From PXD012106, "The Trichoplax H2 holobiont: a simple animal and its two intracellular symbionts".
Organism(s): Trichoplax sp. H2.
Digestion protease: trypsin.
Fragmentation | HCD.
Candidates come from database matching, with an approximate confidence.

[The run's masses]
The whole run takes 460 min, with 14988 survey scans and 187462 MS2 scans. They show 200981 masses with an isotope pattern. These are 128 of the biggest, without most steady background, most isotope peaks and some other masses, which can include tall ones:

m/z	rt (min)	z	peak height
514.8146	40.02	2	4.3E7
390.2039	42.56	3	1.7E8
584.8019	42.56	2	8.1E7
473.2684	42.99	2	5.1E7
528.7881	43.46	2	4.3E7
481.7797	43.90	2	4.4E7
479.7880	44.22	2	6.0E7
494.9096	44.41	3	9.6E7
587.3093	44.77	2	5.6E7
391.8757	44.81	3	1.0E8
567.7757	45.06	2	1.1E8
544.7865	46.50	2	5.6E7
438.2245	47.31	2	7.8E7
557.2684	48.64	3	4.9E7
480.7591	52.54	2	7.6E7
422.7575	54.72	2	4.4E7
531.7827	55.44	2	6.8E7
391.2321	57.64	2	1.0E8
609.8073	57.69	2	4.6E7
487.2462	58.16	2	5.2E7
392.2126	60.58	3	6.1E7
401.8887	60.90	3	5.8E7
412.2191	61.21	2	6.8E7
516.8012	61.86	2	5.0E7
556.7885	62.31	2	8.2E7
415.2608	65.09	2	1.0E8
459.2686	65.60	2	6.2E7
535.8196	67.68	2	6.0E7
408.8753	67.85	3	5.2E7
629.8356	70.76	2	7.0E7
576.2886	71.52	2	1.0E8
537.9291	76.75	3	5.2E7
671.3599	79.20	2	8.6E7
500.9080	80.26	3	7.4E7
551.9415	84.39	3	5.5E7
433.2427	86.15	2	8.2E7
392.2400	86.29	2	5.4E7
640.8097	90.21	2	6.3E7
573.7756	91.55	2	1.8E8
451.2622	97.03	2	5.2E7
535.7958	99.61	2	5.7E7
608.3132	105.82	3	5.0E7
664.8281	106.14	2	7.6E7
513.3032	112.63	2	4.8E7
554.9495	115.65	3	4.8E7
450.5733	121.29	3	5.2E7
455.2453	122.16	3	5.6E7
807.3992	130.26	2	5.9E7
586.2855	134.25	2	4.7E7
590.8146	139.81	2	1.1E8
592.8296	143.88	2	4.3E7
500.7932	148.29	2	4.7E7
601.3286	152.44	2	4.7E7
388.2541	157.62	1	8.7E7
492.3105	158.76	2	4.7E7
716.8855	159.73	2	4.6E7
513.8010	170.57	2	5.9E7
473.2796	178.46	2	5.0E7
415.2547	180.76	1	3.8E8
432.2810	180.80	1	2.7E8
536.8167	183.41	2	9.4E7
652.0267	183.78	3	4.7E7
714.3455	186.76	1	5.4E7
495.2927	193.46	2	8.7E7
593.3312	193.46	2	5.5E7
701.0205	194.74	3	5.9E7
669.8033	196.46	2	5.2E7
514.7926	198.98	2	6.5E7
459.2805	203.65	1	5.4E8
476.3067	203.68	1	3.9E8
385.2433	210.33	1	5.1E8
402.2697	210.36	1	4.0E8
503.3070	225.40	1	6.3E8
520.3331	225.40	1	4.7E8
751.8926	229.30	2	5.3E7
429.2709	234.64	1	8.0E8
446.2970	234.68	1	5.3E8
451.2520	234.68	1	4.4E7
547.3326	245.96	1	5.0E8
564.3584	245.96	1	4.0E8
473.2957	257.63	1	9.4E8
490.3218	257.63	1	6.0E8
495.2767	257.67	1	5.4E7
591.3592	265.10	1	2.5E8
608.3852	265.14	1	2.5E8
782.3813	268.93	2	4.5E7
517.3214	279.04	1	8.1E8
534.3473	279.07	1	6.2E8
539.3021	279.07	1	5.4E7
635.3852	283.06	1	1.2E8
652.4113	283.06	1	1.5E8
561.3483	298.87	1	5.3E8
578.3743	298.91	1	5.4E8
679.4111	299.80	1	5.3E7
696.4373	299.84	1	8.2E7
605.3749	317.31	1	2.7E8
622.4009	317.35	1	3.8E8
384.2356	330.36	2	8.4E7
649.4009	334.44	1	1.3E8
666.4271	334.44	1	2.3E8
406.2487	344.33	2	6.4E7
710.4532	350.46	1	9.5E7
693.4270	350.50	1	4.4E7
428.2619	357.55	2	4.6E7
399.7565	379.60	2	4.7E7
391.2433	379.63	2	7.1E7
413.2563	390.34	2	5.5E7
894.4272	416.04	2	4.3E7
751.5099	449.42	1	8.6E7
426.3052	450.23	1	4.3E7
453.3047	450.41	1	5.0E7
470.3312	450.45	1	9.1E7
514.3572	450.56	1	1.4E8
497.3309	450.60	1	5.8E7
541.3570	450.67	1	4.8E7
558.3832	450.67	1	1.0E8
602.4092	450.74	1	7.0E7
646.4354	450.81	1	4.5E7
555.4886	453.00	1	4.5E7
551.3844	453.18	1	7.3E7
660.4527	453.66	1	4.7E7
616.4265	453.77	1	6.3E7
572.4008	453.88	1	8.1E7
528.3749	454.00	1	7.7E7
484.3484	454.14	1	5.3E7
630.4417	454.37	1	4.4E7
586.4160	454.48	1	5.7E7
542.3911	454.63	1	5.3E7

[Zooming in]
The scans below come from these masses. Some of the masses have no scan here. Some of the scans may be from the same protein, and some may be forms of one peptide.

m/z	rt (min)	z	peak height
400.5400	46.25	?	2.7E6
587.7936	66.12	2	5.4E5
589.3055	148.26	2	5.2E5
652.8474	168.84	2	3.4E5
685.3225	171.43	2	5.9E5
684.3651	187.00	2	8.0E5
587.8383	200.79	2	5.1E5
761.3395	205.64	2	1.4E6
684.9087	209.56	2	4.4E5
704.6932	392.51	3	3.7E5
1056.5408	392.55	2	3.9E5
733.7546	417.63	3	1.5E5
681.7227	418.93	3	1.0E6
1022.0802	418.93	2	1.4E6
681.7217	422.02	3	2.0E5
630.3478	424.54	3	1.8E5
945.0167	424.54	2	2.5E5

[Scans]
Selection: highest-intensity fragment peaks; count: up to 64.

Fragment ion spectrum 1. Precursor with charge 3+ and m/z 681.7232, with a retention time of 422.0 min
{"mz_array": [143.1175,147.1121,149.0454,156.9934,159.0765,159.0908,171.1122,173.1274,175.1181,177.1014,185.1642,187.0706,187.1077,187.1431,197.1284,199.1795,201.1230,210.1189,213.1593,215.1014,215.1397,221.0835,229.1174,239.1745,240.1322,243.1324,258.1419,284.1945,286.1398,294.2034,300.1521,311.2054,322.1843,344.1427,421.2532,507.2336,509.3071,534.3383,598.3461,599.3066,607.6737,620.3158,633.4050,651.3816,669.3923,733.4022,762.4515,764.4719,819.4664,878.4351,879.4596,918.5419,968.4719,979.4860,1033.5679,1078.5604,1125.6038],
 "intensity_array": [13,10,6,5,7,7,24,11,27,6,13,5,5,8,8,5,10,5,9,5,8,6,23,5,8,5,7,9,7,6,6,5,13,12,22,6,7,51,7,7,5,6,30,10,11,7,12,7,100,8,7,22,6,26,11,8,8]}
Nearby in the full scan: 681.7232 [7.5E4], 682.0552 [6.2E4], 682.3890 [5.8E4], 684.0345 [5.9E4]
Interpreted peaks:
y1 175.1181
y2 322.1843
y3 421.2532
y4 534.3383
y5 633.4050
y6 762.4515
y7 819.4664
y8 918.5419
y9 1033.5679
b3 258.1419
b7 598.3461
b8 669.3923
b12 1125.6038
b3-H2O 240.1322
b6-H2O 509.3071
b8-H2O 651.3816
b9-H2O 764.4719
int GL-CO 143.1175
int GT 159.0765
int GL 171.1122
int TV-CO 173.1274
int VL-CO 185.1642
int GE 187.0706
int DV-CO 187.1077
int TV 201.1230
int VL 213.1593
int DV 215.1014
int ID 229.1174
int VGE 286.1398
int AID 300.1521
int DLD 344.1427
Possible identities: {"VGTVGLAAIDLDVGEVLVFR": 0.99}

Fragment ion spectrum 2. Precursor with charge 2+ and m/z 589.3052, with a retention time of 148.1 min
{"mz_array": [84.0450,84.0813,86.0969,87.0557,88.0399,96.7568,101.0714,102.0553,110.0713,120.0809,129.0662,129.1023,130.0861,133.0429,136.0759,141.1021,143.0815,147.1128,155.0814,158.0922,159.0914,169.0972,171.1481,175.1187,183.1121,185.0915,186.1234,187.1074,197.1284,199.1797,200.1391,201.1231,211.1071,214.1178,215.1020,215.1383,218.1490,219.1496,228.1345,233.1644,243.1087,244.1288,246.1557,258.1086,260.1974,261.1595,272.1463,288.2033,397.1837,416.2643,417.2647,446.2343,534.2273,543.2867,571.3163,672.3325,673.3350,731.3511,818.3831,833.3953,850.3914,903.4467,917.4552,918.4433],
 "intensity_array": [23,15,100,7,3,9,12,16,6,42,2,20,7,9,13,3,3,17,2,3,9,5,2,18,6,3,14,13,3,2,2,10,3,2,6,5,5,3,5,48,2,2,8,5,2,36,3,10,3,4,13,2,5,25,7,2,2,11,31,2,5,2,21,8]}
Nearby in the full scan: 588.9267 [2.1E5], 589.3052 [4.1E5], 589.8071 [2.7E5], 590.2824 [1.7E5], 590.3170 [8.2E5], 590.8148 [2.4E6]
Interpreted peaks:
y1 175.1187
y2 288.2033
y5 571.3163
y6 731.3511
y7 818.3831
y8 917.4552
b2 261.1595
y1-NH3 158.0922
a2 233.1644
int GP 155.0814
int VS-H2O 169.0972
int VS 187.1074
Imm-E-H2O 84.0450
Imm-L/I 86.0969
Imm-E 102.0553
Imm-F 120.0809
Imm-C(cam) 133.0429
Possible identities: {"IFVSC[Carbamidomethyl]GPEIR": 0.99}

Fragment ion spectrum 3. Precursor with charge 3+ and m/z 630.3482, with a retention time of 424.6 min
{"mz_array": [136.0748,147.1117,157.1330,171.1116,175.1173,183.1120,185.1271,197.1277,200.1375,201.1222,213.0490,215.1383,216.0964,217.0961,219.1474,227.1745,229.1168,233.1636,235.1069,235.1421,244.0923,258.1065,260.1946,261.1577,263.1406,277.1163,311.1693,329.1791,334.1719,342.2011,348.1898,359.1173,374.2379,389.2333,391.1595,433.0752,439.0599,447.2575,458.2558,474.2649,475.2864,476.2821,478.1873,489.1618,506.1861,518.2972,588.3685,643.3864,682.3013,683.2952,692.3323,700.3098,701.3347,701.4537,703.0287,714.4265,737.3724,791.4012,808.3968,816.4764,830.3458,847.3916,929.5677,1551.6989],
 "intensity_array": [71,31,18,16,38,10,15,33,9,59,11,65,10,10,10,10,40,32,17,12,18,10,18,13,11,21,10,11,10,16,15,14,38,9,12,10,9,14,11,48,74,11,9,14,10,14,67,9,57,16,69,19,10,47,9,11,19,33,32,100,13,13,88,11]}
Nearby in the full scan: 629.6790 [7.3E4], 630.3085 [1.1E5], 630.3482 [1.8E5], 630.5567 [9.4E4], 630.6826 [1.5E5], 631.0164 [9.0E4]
Interpreted peaks:
y1 147.1117
y2 260.1946
y3 374.2379
y4 475.2864
y5 588.3685
y6 701.4537
y7 816.4764
y8 929.5677
b3 342.2011
b6 700.3098
b7 847.3916
y4-NH3 458.2558
b6-H2O 682.3013
b6-NH3 683.2952
b7-NH3 830.3458
a2 215.1383
int LD-CO 201.1222
int TN 216.0964
int IL 227.1745
int LD 229.1168
int FI-CO 233.1636
int NE 244.0923
int FI 261.1577
int EF 277.1163
int LTN-H2O 311.1693
int LTN 329.1791
int DNE 359.1173
int NEF 391.1595
int DNEF 506.1861
Possible identities: {"EIVDNEFILDLLTNLK": 0.98}
Likely co-fragmented peptide: LAYVALDFEQEMQTAASSSSLEK, 4+, precursor 630.31. Ions: b2 185.1271, b3 348.1898, b4 447.2575, b5 518.2972, y8 808.3968

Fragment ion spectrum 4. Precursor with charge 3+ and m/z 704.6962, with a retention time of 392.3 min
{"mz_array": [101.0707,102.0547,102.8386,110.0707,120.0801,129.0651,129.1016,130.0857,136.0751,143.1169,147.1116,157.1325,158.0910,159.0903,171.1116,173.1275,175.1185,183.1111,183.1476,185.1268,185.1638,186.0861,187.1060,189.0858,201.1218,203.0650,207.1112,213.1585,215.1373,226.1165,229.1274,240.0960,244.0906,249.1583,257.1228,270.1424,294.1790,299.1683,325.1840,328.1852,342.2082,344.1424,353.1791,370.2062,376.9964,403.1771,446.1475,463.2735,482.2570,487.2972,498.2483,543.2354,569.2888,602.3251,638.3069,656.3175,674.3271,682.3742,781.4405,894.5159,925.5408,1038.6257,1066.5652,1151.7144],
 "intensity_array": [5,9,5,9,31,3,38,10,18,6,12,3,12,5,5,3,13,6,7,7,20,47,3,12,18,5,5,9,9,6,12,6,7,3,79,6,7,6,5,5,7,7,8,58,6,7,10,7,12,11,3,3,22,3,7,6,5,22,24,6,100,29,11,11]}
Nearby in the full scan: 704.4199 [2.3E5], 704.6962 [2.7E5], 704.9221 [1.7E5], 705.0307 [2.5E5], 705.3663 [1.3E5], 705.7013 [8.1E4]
Interpreted peaks:
y1 147.1116
y2 294.1790
y4 482.2570
y5 569.2888
y6 682.3742
y7 781.4405
y8 894.5159
y10 1066.5652
b2 189.0858
b4 403.1771
b7 674.3271
y1-H2O 129.1016
y1-NH3 130.0857
b3-H2O 270.1424
b5-H2O 498.2483
b7-H2O 656.3175
int DAG 244.0906
int VDL 328.1852
Imm-F 120.0801
Possible identities: {"TSVDLSAVSDAGDIVLSSTFK": 0.99}

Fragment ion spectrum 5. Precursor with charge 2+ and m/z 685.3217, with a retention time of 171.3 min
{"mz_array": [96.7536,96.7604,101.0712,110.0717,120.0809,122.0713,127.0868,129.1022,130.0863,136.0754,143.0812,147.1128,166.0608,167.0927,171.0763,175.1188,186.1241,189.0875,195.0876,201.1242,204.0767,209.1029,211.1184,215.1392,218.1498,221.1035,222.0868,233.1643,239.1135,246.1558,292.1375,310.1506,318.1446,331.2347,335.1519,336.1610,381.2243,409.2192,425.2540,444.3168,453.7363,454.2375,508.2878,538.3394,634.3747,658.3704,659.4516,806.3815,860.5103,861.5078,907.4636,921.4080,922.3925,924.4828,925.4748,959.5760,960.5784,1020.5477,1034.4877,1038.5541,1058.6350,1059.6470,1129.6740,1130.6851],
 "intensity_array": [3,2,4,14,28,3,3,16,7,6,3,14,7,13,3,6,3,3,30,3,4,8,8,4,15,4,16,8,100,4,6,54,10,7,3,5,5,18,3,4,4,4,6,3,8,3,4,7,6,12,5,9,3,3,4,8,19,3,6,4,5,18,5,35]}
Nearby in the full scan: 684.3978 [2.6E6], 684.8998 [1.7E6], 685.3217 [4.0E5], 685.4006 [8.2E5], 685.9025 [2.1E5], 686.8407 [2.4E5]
Interpreted peaks:
y1 175.1188
y2 335.1519
y6 806.3815
y7 921.4080
y8 1034.4877
b2 189.0875
b3 336.1610
b2-H2O 171.0763
b3-H2O 318.1446
Imm-Q 101.0712
Imm-F 120.0809
Possible identities: {"STFLDTQLEC[Carbamidomethyl]R": 0.90}
Likely co-fragmented peptide: THAVVSDLTLLAK, 2+, precursor 684.40. Ions: y1 147.1128, y2 218.1498, b2 239.1135, b3 310.1506, y3 331.2347, b4 409.2192, y4 444.3168, b5 508.2878, y8 860.5103, b9 924.4828, y9 959.5760

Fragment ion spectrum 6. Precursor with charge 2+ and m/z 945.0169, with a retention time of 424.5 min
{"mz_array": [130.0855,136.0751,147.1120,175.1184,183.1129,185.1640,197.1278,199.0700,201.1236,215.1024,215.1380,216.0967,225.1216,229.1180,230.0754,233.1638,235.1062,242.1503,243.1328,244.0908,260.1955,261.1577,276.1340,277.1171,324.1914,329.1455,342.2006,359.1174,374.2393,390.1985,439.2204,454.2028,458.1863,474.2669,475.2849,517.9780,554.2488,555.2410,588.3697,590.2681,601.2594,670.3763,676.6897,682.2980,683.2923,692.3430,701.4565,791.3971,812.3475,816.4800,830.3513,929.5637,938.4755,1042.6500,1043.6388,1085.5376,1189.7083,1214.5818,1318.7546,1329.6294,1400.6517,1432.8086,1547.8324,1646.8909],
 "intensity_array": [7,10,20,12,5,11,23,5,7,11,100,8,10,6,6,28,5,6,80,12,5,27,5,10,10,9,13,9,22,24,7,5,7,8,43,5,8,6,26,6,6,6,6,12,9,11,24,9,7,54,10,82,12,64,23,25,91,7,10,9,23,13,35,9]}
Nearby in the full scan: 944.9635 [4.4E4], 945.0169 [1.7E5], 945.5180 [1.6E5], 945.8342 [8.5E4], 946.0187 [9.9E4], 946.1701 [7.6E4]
Same neutral mass as scan 3, in a different charge state and at about the same time. The peaks in common include that scan's y1, y2, y3, y4, y5, y6, y7 and y8.
Interpreted peaks:
y1 147.1120
y2 260.1955
y3 374.2393
y4 475.2849
y5 588.3697
y6 701.4565
y7 816.4800
y8 929.5637
y9 1042.6500
y10 1189.7083
y11 1318.7546
y12 1432.8086
y13 1547.8324
y14 1646.8909
b2 243.1328
b3 342.2006
y1-NH3 130.0855
b2-H2O 225.1216
b3-H2O 324.1914
b4-H2O 439.2204
b5-NH3 554.2488
b6-H2O 682.2980
b6-NH3 683.2923
b7-NH3 830.3513
a2 215.1380
int LD-CO 201.1236
int VD 215.1024
int TN 216.0967
int LD 229.1180
int DN 230.0754
int NE 244.0908
int EF 277.1171
int VDN 329.1455
int DNE 359.1174
int VDNE 458.1863
Possible identities: {"EIVDNEFILDLLTNLK": 0.99}
Likely co-fragmented peptide: IFEVADEFFVSMGLER, 2+, precursor 944.96. Ions: y1 175.1184, b2 261.1577, b3 390.1985, y4 474.2669, y8 938.4755, y9 1085.5376, y10 1214.5818, y12 1400.6517

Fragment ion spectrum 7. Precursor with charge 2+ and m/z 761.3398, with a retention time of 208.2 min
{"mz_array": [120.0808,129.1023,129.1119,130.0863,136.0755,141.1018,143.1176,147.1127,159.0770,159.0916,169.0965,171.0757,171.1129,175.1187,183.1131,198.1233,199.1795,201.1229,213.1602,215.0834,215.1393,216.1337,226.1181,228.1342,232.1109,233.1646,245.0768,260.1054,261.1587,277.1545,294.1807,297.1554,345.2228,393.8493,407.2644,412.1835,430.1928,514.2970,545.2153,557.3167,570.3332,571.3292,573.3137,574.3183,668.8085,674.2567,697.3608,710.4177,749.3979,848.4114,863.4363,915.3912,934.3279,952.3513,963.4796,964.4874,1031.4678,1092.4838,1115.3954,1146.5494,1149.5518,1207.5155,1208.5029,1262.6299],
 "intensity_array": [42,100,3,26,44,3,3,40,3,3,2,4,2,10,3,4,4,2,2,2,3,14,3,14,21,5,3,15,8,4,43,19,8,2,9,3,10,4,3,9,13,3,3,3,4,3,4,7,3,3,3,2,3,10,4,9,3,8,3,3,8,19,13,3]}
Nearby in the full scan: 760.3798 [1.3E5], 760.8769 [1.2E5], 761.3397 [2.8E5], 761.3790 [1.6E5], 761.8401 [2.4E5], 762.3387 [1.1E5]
Interpreted peaks:
y1 147.1127
y2 294.1807
y3 407.2644
y4 570.3332
y6 848.4114
y8 1092.4838
y9 1207.5155
b4 430.1928
b5 545.2153
b6 674.2567
b8 952.3513
y1-H2O 129.1023
y1-NH3 130.0863
y2-NH3 277.1545
b3-H2O 297.1554
b4-H2O 412.1835
b8-H2O 934.3279
a2 159.0770
int SK-H2O 198.1233
int SK 216.1337
int LF-CO 233.1646
int DE 245.0768
int LF 261.1587
Imm-F 120.0808
Imm-Y 136.0755
Possible identities: {"[Acetyl]-GSKDDEYDYLFK": 0.99}

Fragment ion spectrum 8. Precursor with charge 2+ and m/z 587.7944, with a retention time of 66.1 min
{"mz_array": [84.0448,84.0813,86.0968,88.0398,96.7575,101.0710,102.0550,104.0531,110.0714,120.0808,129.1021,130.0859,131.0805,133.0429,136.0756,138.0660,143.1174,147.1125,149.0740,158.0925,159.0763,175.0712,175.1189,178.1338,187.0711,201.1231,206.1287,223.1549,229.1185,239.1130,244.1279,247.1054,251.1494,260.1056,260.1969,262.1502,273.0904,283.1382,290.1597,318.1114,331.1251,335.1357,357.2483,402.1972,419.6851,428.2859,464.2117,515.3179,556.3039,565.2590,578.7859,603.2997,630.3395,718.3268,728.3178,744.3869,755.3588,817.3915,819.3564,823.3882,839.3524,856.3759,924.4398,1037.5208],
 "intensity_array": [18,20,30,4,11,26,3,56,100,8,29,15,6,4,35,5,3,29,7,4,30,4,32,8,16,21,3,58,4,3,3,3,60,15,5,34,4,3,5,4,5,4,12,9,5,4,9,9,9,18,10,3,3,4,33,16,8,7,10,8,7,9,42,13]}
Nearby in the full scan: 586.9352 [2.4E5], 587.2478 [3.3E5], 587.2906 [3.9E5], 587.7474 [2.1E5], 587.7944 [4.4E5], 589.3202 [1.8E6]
Interpreted peaks:
y1 175.1189
y6 823.3882
y7 924.4398
y8 1037.5208
b2 251.1494
y1-NH3 158.0925
a2 223.1549
prec-H2O++ 578.7859
Imm-E-H2O 84.0448
Imm-L/I 86.0968
Imm-E 102.0550
Imm-H 110.0714
Imm-Y 136.0756
Possible identities: {"HLTYENIER": 0.98}
Likely co-fragmented peptide: DAMQYTSDSR, 2+, precursor 587.25. Ions: b2 187.0711, y2 262.1502, b3 318.1114, y4 464.2117, y5 565.2590, y6 728.3178, y7 856.3759

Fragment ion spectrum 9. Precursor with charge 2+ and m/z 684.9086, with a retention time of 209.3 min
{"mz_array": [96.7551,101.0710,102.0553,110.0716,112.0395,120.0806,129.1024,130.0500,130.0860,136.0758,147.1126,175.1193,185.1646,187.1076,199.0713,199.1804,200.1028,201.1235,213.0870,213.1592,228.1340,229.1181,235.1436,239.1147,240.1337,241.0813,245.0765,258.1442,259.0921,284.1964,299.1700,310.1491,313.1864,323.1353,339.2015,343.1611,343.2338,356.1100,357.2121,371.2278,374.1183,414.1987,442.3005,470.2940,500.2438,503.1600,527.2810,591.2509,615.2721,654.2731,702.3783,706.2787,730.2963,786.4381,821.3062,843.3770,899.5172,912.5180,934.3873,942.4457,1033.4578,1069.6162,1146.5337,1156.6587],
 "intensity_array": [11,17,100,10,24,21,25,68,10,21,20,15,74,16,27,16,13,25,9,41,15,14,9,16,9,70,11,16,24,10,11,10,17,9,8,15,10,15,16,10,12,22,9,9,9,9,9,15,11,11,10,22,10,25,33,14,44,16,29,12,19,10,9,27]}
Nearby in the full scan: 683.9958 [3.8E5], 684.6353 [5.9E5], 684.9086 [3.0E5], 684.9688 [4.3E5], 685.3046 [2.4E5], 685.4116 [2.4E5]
Interpreted peaks:
y1 147.1126
y7 786.4381
y8 899.5172
y10 1069.6162
y11 1156.6587
b2 213.1592
b4 357.2121
b5 470.2940
y1-H2O 129.1024
y1-NH3 130.0860
y2-NH3 201.1235
b4-H2O 339.2015
a2 185.1646
a5 442.3005
int LSG-H2O 240.1337
int LSG 258.1442
int GII 284.1964
int QIA 313.1864
int LSGI 371.2278
Imm-Q 101.0710
Imm-E 102.0553
Possible identities: {"VLSGIITPEQIAK": 0.99}

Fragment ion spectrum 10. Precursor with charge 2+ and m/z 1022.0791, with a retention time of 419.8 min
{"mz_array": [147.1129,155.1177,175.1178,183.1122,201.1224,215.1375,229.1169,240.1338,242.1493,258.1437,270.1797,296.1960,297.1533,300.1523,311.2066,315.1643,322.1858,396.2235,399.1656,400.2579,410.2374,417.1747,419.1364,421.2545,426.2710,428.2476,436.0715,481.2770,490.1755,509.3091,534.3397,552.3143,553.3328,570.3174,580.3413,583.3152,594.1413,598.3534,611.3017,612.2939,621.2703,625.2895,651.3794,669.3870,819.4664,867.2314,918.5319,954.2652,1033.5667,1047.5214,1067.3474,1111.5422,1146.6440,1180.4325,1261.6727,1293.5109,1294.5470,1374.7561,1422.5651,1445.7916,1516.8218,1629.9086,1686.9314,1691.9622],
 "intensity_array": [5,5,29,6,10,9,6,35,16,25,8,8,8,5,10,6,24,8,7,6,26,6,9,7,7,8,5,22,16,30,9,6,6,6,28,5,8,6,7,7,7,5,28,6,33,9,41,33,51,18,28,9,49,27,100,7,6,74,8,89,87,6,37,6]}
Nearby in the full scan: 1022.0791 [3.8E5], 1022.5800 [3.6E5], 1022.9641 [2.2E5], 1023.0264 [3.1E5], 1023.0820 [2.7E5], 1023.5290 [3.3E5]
Same neutral mass as scan 1, in a different charge state, but 2 min earlier. The peaks in common include scan 1's b8, y1, y2, y3, y4, y7, y8 and y9.
Interpreted peaks:
y1 175.1178
y2 322.1858
y3 421.2545
y4 534.3397
y7 819.4664
y8 918.5319
y9 1033.5667
y10 1146.6440
y11 1261.6727
y12 1374.7561
y13 1445.7916
y14 1516.8218
y15 1629.9086
y16 1686.9314
b3 258.1437
b7 598.3534
b8 669.3870
b3-H2O 240.1338
b5-H2O 396.2235
b6-H2O 509.3091
b7-H2O 580.3413
b8-H2O 651.3794
int TV-H2O 183.1122
int TV 201.1224
int ID 229.1169
int GLA 242.1493
int VGL 270.1797
int AID 300.1523
int GTVG 315.1643
Possible identities: {"VGTVGLAAIDLDVGEVLVFR": 0.98}

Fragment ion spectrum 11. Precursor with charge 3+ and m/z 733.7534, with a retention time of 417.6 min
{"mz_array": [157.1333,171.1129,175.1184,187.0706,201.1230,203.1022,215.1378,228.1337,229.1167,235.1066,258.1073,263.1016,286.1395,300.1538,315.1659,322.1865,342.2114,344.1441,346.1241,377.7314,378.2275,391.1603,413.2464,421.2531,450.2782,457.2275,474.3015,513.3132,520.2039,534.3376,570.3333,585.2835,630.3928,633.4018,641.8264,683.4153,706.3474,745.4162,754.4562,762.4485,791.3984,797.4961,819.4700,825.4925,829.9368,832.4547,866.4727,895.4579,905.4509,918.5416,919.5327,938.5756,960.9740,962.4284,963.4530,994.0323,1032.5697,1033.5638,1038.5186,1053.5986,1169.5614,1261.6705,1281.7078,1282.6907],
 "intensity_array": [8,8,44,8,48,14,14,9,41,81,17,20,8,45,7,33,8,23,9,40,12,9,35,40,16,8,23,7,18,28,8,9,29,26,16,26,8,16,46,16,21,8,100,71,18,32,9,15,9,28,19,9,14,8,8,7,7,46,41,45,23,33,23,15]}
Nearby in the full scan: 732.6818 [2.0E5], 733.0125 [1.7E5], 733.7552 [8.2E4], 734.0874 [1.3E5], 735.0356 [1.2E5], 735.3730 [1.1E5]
Against scan 1, the neutral mass is about 156.09 Da heavier. Recurring here: that scan's y2, y3, y4, y5, y6, y7, y8 and y9. Moved by the same mass: that scan's b8 to 825.4925 (b9 here), b12 to 1281.7078 (b13 here).
Interpreted peaks:
y1 175.1184
y2 322.1865
y3 421.2531
y4 534.3376
y5 633.4018
y6 762.4485
y7 819.4700
y8 918.5416
y9 1033.5638
y11 1261.6705
b5 513.3132
b6 570.3333
b7 683.4153
b7++ 342.2114
b8 754.4562
b8++ 377.7314
b9 825.4925
b9++ 413.2464
b10 938.5756
b11 1053.5986
b13 1281.7078
y6-NH3 745.4162
a9 797.4961
int GL 171.1129
int GE 187.0706
int TV 201.1230
int ID 229.1167
int VGE 286.1395
int AID 300.1538
int GTVG 315.1659
int DLD 344.1441
int IDLD 457.2275
Possible identities: {"RVGTVGLAAIDLDVGEVLVFR": 0.99}

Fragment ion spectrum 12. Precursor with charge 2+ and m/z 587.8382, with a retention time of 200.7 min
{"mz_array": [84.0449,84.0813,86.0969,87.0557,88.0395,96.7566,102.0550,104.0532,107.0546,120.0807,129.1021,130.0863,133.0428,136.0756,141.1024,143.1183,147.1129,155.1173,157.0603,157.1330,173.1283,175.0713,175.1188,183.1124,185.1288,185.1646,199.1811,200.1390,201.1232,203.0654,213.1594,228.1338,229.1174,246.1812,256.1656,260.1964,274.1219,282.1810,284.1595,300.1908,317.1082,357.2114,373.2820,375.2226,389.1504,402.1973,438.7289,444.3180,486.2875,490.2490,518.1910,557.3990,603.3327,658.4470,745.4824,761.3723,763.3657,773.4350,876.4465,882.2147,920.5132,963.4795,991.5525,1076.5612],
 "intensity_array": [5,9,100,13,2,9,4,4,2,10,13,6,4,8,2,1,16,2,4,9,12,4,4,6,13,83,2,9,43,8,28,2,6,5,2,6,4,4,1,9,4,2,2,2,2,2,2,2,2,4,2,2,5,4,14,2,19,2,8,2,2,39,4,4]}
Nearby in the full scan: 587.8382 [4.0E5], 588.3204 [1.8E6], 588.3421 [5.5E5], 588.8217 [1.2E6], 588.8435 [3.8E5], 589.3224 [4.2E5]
Interpreted peaks:
y1 147.1129
y2 260.1964
y3 373.2820
y4 444.3180
y5 557.3990
y6 658.4470
y7 745.4824
b2 203.0654
b3 317.1082
y1-H2O 129.1021
y1-NH3 130.0863
a2 175.0713
Imm-K-NH3 84.0813
Imm-L/I 86.0969
Imm-N 87.0557
Imm-D 88.0395
Possible identities: {"SDNLSTIAILK": 0.99}
Likely co-fragmented peptide: VLSLC[Carbamidomethyl]LDEVK, 2+, precursor 588.32. Ions: b2 213.1594, y2 246.1812, b3 300.1908, y3 375.2226, y4 490.2490, y5 603.3327, y6 763.3657, y7 876.4465, y8 963.4795, y9 1076.5612

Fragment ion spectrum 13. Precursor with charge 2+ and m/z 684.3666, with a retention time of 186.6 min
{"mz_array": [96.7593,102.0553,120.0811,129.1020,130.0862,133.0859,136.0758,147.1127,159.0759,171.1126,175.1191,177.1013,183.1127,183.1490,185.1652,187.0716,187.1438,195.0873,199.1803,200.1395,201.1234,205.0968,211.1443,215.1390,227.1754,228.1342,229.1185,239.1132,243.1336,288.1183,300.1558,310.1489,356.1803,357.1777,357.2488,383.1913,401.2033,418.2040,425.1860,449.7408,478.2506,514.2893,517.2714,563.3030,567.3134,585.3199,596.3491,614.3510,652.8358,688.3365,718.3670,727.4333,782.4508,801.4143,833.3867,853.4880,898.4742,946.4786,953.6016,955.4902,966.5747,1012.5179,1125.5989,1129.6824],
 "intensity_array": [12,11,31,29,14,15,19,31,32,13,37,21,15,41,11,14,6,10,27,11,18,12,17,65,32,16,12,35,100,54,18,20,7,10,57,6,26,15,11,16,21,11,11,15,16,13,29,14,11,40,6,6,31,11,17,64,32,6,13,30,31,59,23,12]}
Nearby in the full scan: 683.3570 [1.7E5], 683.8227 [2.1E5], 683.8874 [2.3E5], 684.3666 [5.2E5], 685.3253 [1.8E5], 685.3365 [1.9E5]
Interpreted peaks:
y1 175.1191
y3 418.2040
y4 517.2714
y6 688.3365
y7 801.4143
y8 898.4742
y8++ 449.7408
y9 955.4902
y9++ 478.2506
y10 1012.5179
y11 1125.5989
y11++ 563.3030
b2 243.1336
b6 567.3134
a2 215.1390
int LGG 228.1342
int ELG 300.1558
int ELGG 357.1777
Imm-E 102.0553
Possible identities: {"LELGGPLGNVQDR": 0.99}
Likely co-fragmented peptide: TGELLAVSPGVAPR, 2+, precursor 683.89. Ions: b2 159.0759, b3 288.1183, b4 401.2033, b5 514.2893, b6 585.3199, y6 596.3491, y8 782.4508, y9 853.4880, y10 966.5747

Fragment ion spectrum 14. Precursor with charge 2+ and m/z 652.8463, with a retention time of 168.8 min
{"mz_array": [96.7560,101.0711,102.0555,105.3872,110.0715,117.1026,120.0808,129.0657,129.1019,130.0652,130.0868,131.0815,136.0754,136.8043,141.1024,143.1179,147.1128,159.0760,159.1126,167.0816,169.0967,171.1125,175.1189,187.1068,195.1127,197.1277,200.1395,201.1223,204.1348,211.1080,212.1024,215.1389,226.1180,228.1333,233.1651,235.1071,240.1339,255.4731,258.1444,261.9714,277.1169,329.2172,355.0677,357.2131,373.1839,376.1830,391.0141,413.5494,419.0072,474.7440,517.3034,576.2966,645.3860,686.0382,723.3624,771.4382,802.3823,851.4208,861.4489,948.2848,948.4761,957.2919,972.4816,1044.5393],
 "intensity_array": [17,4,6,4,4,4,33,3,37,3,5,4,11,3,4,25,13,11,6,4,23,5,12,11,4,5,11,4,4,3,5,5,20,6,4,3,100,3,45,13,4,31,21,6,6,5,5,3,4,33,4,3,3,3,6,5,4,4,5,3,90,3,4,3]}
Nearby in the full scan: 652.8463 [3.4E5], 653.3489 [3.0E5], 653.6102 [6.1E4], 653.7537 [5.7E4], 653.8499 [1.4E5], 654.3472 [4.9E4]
Interpreted peaks:
y1 147.1128
y3 376.1830
y5 576.2966
y6 723.3624
y7 851.4208
y8 948.4761
y8++ 474.7440
b2 187.1068
b3 258.1444
b4 357.2131
y1-H2O 129.1019
y1-NH3 130.0868
b2-H2O 169.0967
b3-H2O 240.1339
a2 159.1126
a4 329.2172
int SA-CO 131.0815
int AV-CO 143.1179
int SA 159.0760
int AV 171.1125
int VP 197.1277
int IN-CO 200.1395
int SI 201.1223
int PQ 226.1180
int IN 228.1333
int FS 235.1071
int PQF 373.1839
Imm-Q 101.0711
Imm-F 120.0808
Possible identities: {"VSAVPQFSINDK": 0.99}

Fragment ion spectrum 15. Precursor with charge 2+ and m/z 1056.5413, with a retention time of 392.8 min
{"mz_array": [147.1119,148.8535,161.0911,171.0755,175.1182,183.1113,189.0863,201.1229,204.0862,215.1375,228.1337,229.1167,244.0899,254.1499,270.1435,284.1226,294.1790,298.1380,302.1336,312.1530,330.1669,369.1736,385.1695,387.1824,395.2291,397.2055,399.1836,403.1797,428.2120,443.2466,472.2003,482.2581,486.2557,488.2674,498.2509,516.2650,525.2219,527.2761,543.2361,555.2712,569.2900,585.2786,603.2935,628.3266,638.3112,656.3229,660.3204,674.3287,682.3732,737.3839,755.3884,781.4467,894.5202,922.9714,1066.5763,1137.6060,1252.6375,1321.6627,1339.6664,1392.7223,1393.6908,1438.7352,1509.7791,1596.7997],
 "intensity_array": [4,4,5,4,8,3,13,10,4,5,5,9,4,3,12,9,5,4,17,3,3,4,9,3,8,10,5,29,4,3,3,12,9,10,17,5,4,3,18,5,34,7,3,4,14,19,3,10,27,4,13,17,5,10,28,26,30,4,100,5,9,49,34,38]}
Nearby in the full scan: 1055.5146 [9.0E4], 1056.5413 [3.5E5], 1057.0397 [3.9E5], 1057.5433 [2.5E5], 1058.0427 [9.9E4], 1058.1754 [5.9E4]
The same neutral mass as scan 4, in a different charge state and at about the same time. Recurring here: that scan's y1, y2, y4, y5, y6, y7, y8 and y10.
Interpreted peaks:
y1 147.1119
y2 294.1790
y3 395.2291
y4 482.2581
y5 569.2900
y6 682.3732
y7 781.4467
y8 894.5202
y10 1066.5763
y11 1137.6060
y12 1252.6375
y13 1339.6664
y14 1438.7352
y15 1509.7791
y15++ 755.3884
y16 1596.7997
b2 189.0863
b4 403.1797
b5 516.2650
b6 603.2935
b7 674.3287
y13-H2O 1321.6627
b2-H2O 171.0755
b3-H2O 270.1435
b4-H2O 385.1695
b5-H2O 498.2509
b6-H2O 585.2786
b7-H2O 656.3229
a2 161.0911
a5 488.2674
int LS-H2O 183.1113
int LS 201.1229
int DL 229.1167
int DAG 244.0899
int SVD-H2O 284.1226
int SVD 302.1336
int DLSA 387.1824
Possible identities: {"TSVDLSAVSDAGDIVLSSTFK": 0.99}

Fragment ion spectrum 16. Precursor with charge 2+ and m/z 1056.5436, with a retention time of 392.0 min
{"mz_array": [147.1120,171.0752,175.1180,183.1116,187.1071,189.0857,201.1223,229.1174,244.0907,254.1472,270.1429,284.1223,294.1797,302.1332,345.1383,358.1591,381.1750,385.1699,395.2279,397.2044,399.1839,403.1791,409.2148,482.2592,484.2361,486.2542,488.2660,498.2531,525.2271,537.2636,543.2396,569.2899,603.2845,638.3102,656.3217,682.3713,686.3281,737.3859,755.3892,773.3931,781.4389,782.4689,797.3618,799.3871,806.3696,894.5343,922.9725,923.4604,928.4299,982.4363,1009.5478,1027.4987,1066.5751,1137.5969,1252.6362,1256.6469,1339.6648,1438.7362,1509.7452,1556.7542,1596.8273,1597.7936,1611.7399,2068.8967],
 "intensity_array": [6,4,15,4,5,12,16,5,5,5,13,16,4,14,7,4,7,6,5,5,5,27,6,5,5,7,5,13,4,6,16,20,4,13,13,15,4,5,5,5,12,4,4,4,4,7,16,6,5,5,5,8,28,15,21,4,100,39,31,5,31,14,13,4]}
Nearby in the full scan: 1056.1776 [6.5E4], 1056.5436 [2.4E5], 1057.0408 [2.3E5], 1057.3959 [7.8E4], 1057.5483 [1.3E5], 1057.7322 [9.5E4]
The same precursor as scan 15. Recurring here: scan 15's y8, y10, y11, y12, y13, y14, y15++ and y16.
Interpreted peaks:
y1 147.1120
y2 294.1797
y3 395.2279
y4 482.2592
y5 569.2899
y6 682.3713
y7 781.4389
y8 894.5343
y9 1009.5478
y10 1066.5751
y11 1137.5969
y12 1252.6362
y13 1339.6648
y14 1438.7362
y15++ 755.3892
y16 1596.8273
b2 189.0857
b4 403.1791
b6 603.2845
b8 773.3931
b2-H2O 171.0752
b3-H2O 270.1429
b4-H2O 385.1699
b5-H2O 498.2531
b7-H2O 656.3217
int LS-H2O 183.1116
int SV 187.1071
int LS 201.1223
int DL 229.1174
int DAG 244.0907
int SVD-H2O 284.1223
int SVD 302.1332
Possible identities: {"TSVDLSAVSDAGDIVLSSTFK": 0.99}

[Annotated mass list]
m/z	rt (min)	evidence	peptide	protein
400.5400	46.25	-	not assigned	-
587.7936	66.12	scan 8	HLTYENIER	Uncharacterized protein (B3RM76)
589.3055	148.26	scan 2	IFVSC[Carbamidomethyl]GPEIR	Bardet-Biedl syndrome 7 protein homolog (B3RXC9)
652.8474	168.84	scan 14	VSAVPQFSINDK	Bardet-Biedl syndrome 7 protein homolog (B3RXC9)
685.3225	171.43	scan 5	STFLDTQLEC[Carbamidomethyl]R	Bardet-Biedl syndrome 7 protein homolog (B3RXC9)
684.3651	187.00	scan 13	LELGGPLGNVQDR	Bardet-Biedl syndrome 7 protein homolog (B3RXC9)
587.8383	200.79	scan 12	SDNLSTIAILK	Bardet-Biedl syndrome 7 protein homolog (B3RXC9)
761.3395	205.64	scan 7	[Acetyl]-GSKDDEYDYLFK	Uncharacterized protein (B3RM76)
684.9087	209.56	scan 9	VLSGIITPEQIAK	Transcription elongation factor (B3S2M8)
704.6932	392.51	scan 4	TSVDLSAVSDAGDIVLSSTFK	Glycosyl hydrolase family 13 catalytic domain-containing protein (B3RKN9)
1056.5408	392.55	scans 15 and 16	TSVDLSAVSDAGDIVLSSTFK	Glycosyl hydrolase family 13 catalytic domain-containing protein (B3RKN9)
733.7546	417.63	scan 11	RVGTVGLAAIDLDVGEVLVFR	Glycosyl hydrolase family 13 catalytic domain-containing protein (B3RKN9)
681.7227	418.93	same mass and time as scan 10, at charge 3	VGTVGLAAIDLDVGEVLVFR	Glycosyl hydrolase family 13 catalytic domain-containing protein (B3RKN9)
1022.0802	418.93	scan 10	VGTVGLAAIDLDVGEVLVFR	Glycosyl hydrolase family 13 catalytic domain-containing protein (B3RKN9)
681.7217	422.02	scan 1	VGTVGLAAIDLDVGEVLVFR	Glycosyl hydrolase family 13 catalytic domain-containing protein (B3RKN9)
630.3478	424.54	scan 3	EIVDNEFILDLLTNLK	Transcription elongation factor (B3S2M8)
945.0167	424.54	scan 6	EIVDNEFILDLLTNLK	Transcription elongation factor (B3S2M8)

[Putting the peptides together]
- Scans 1, 4, 10, 11, 15 and 16: 3 peptides of Glycosyl hydrolase family 13 catalytic domain-containing protein (TRIADDRAFT_52838, B3RKN9, Trichoplax adhaerens). These scans cover residues 585-626 of its 629 residues.
- Scans 2, 5, 12, 13 and 14: 5 peptides of Bardet-Biedl syndrome 7 protein homolog (TRIADDRAFT_25051, B3RXC9, Trichoplax adhaerens). These scans cover residues 69-91, 369-380, 541-551 and 561-571 of its 708 residues.
- Scans 3, 6 and 9: 2 peptides of Transcription elongation factor (TRIADDRAFT_58083, B3S2M8, Trichoplax adhaerens). These scans cover residues 21-36 and 199-211 of its 302 residues.
- Scans 7 and 8: 2 peptides of Uncharacterized protein (TRIADDRAFT_63185, B3RM76, Trichoplax adhaerens). These scans cover residues 2-13 and 96-104 of its 212 residues.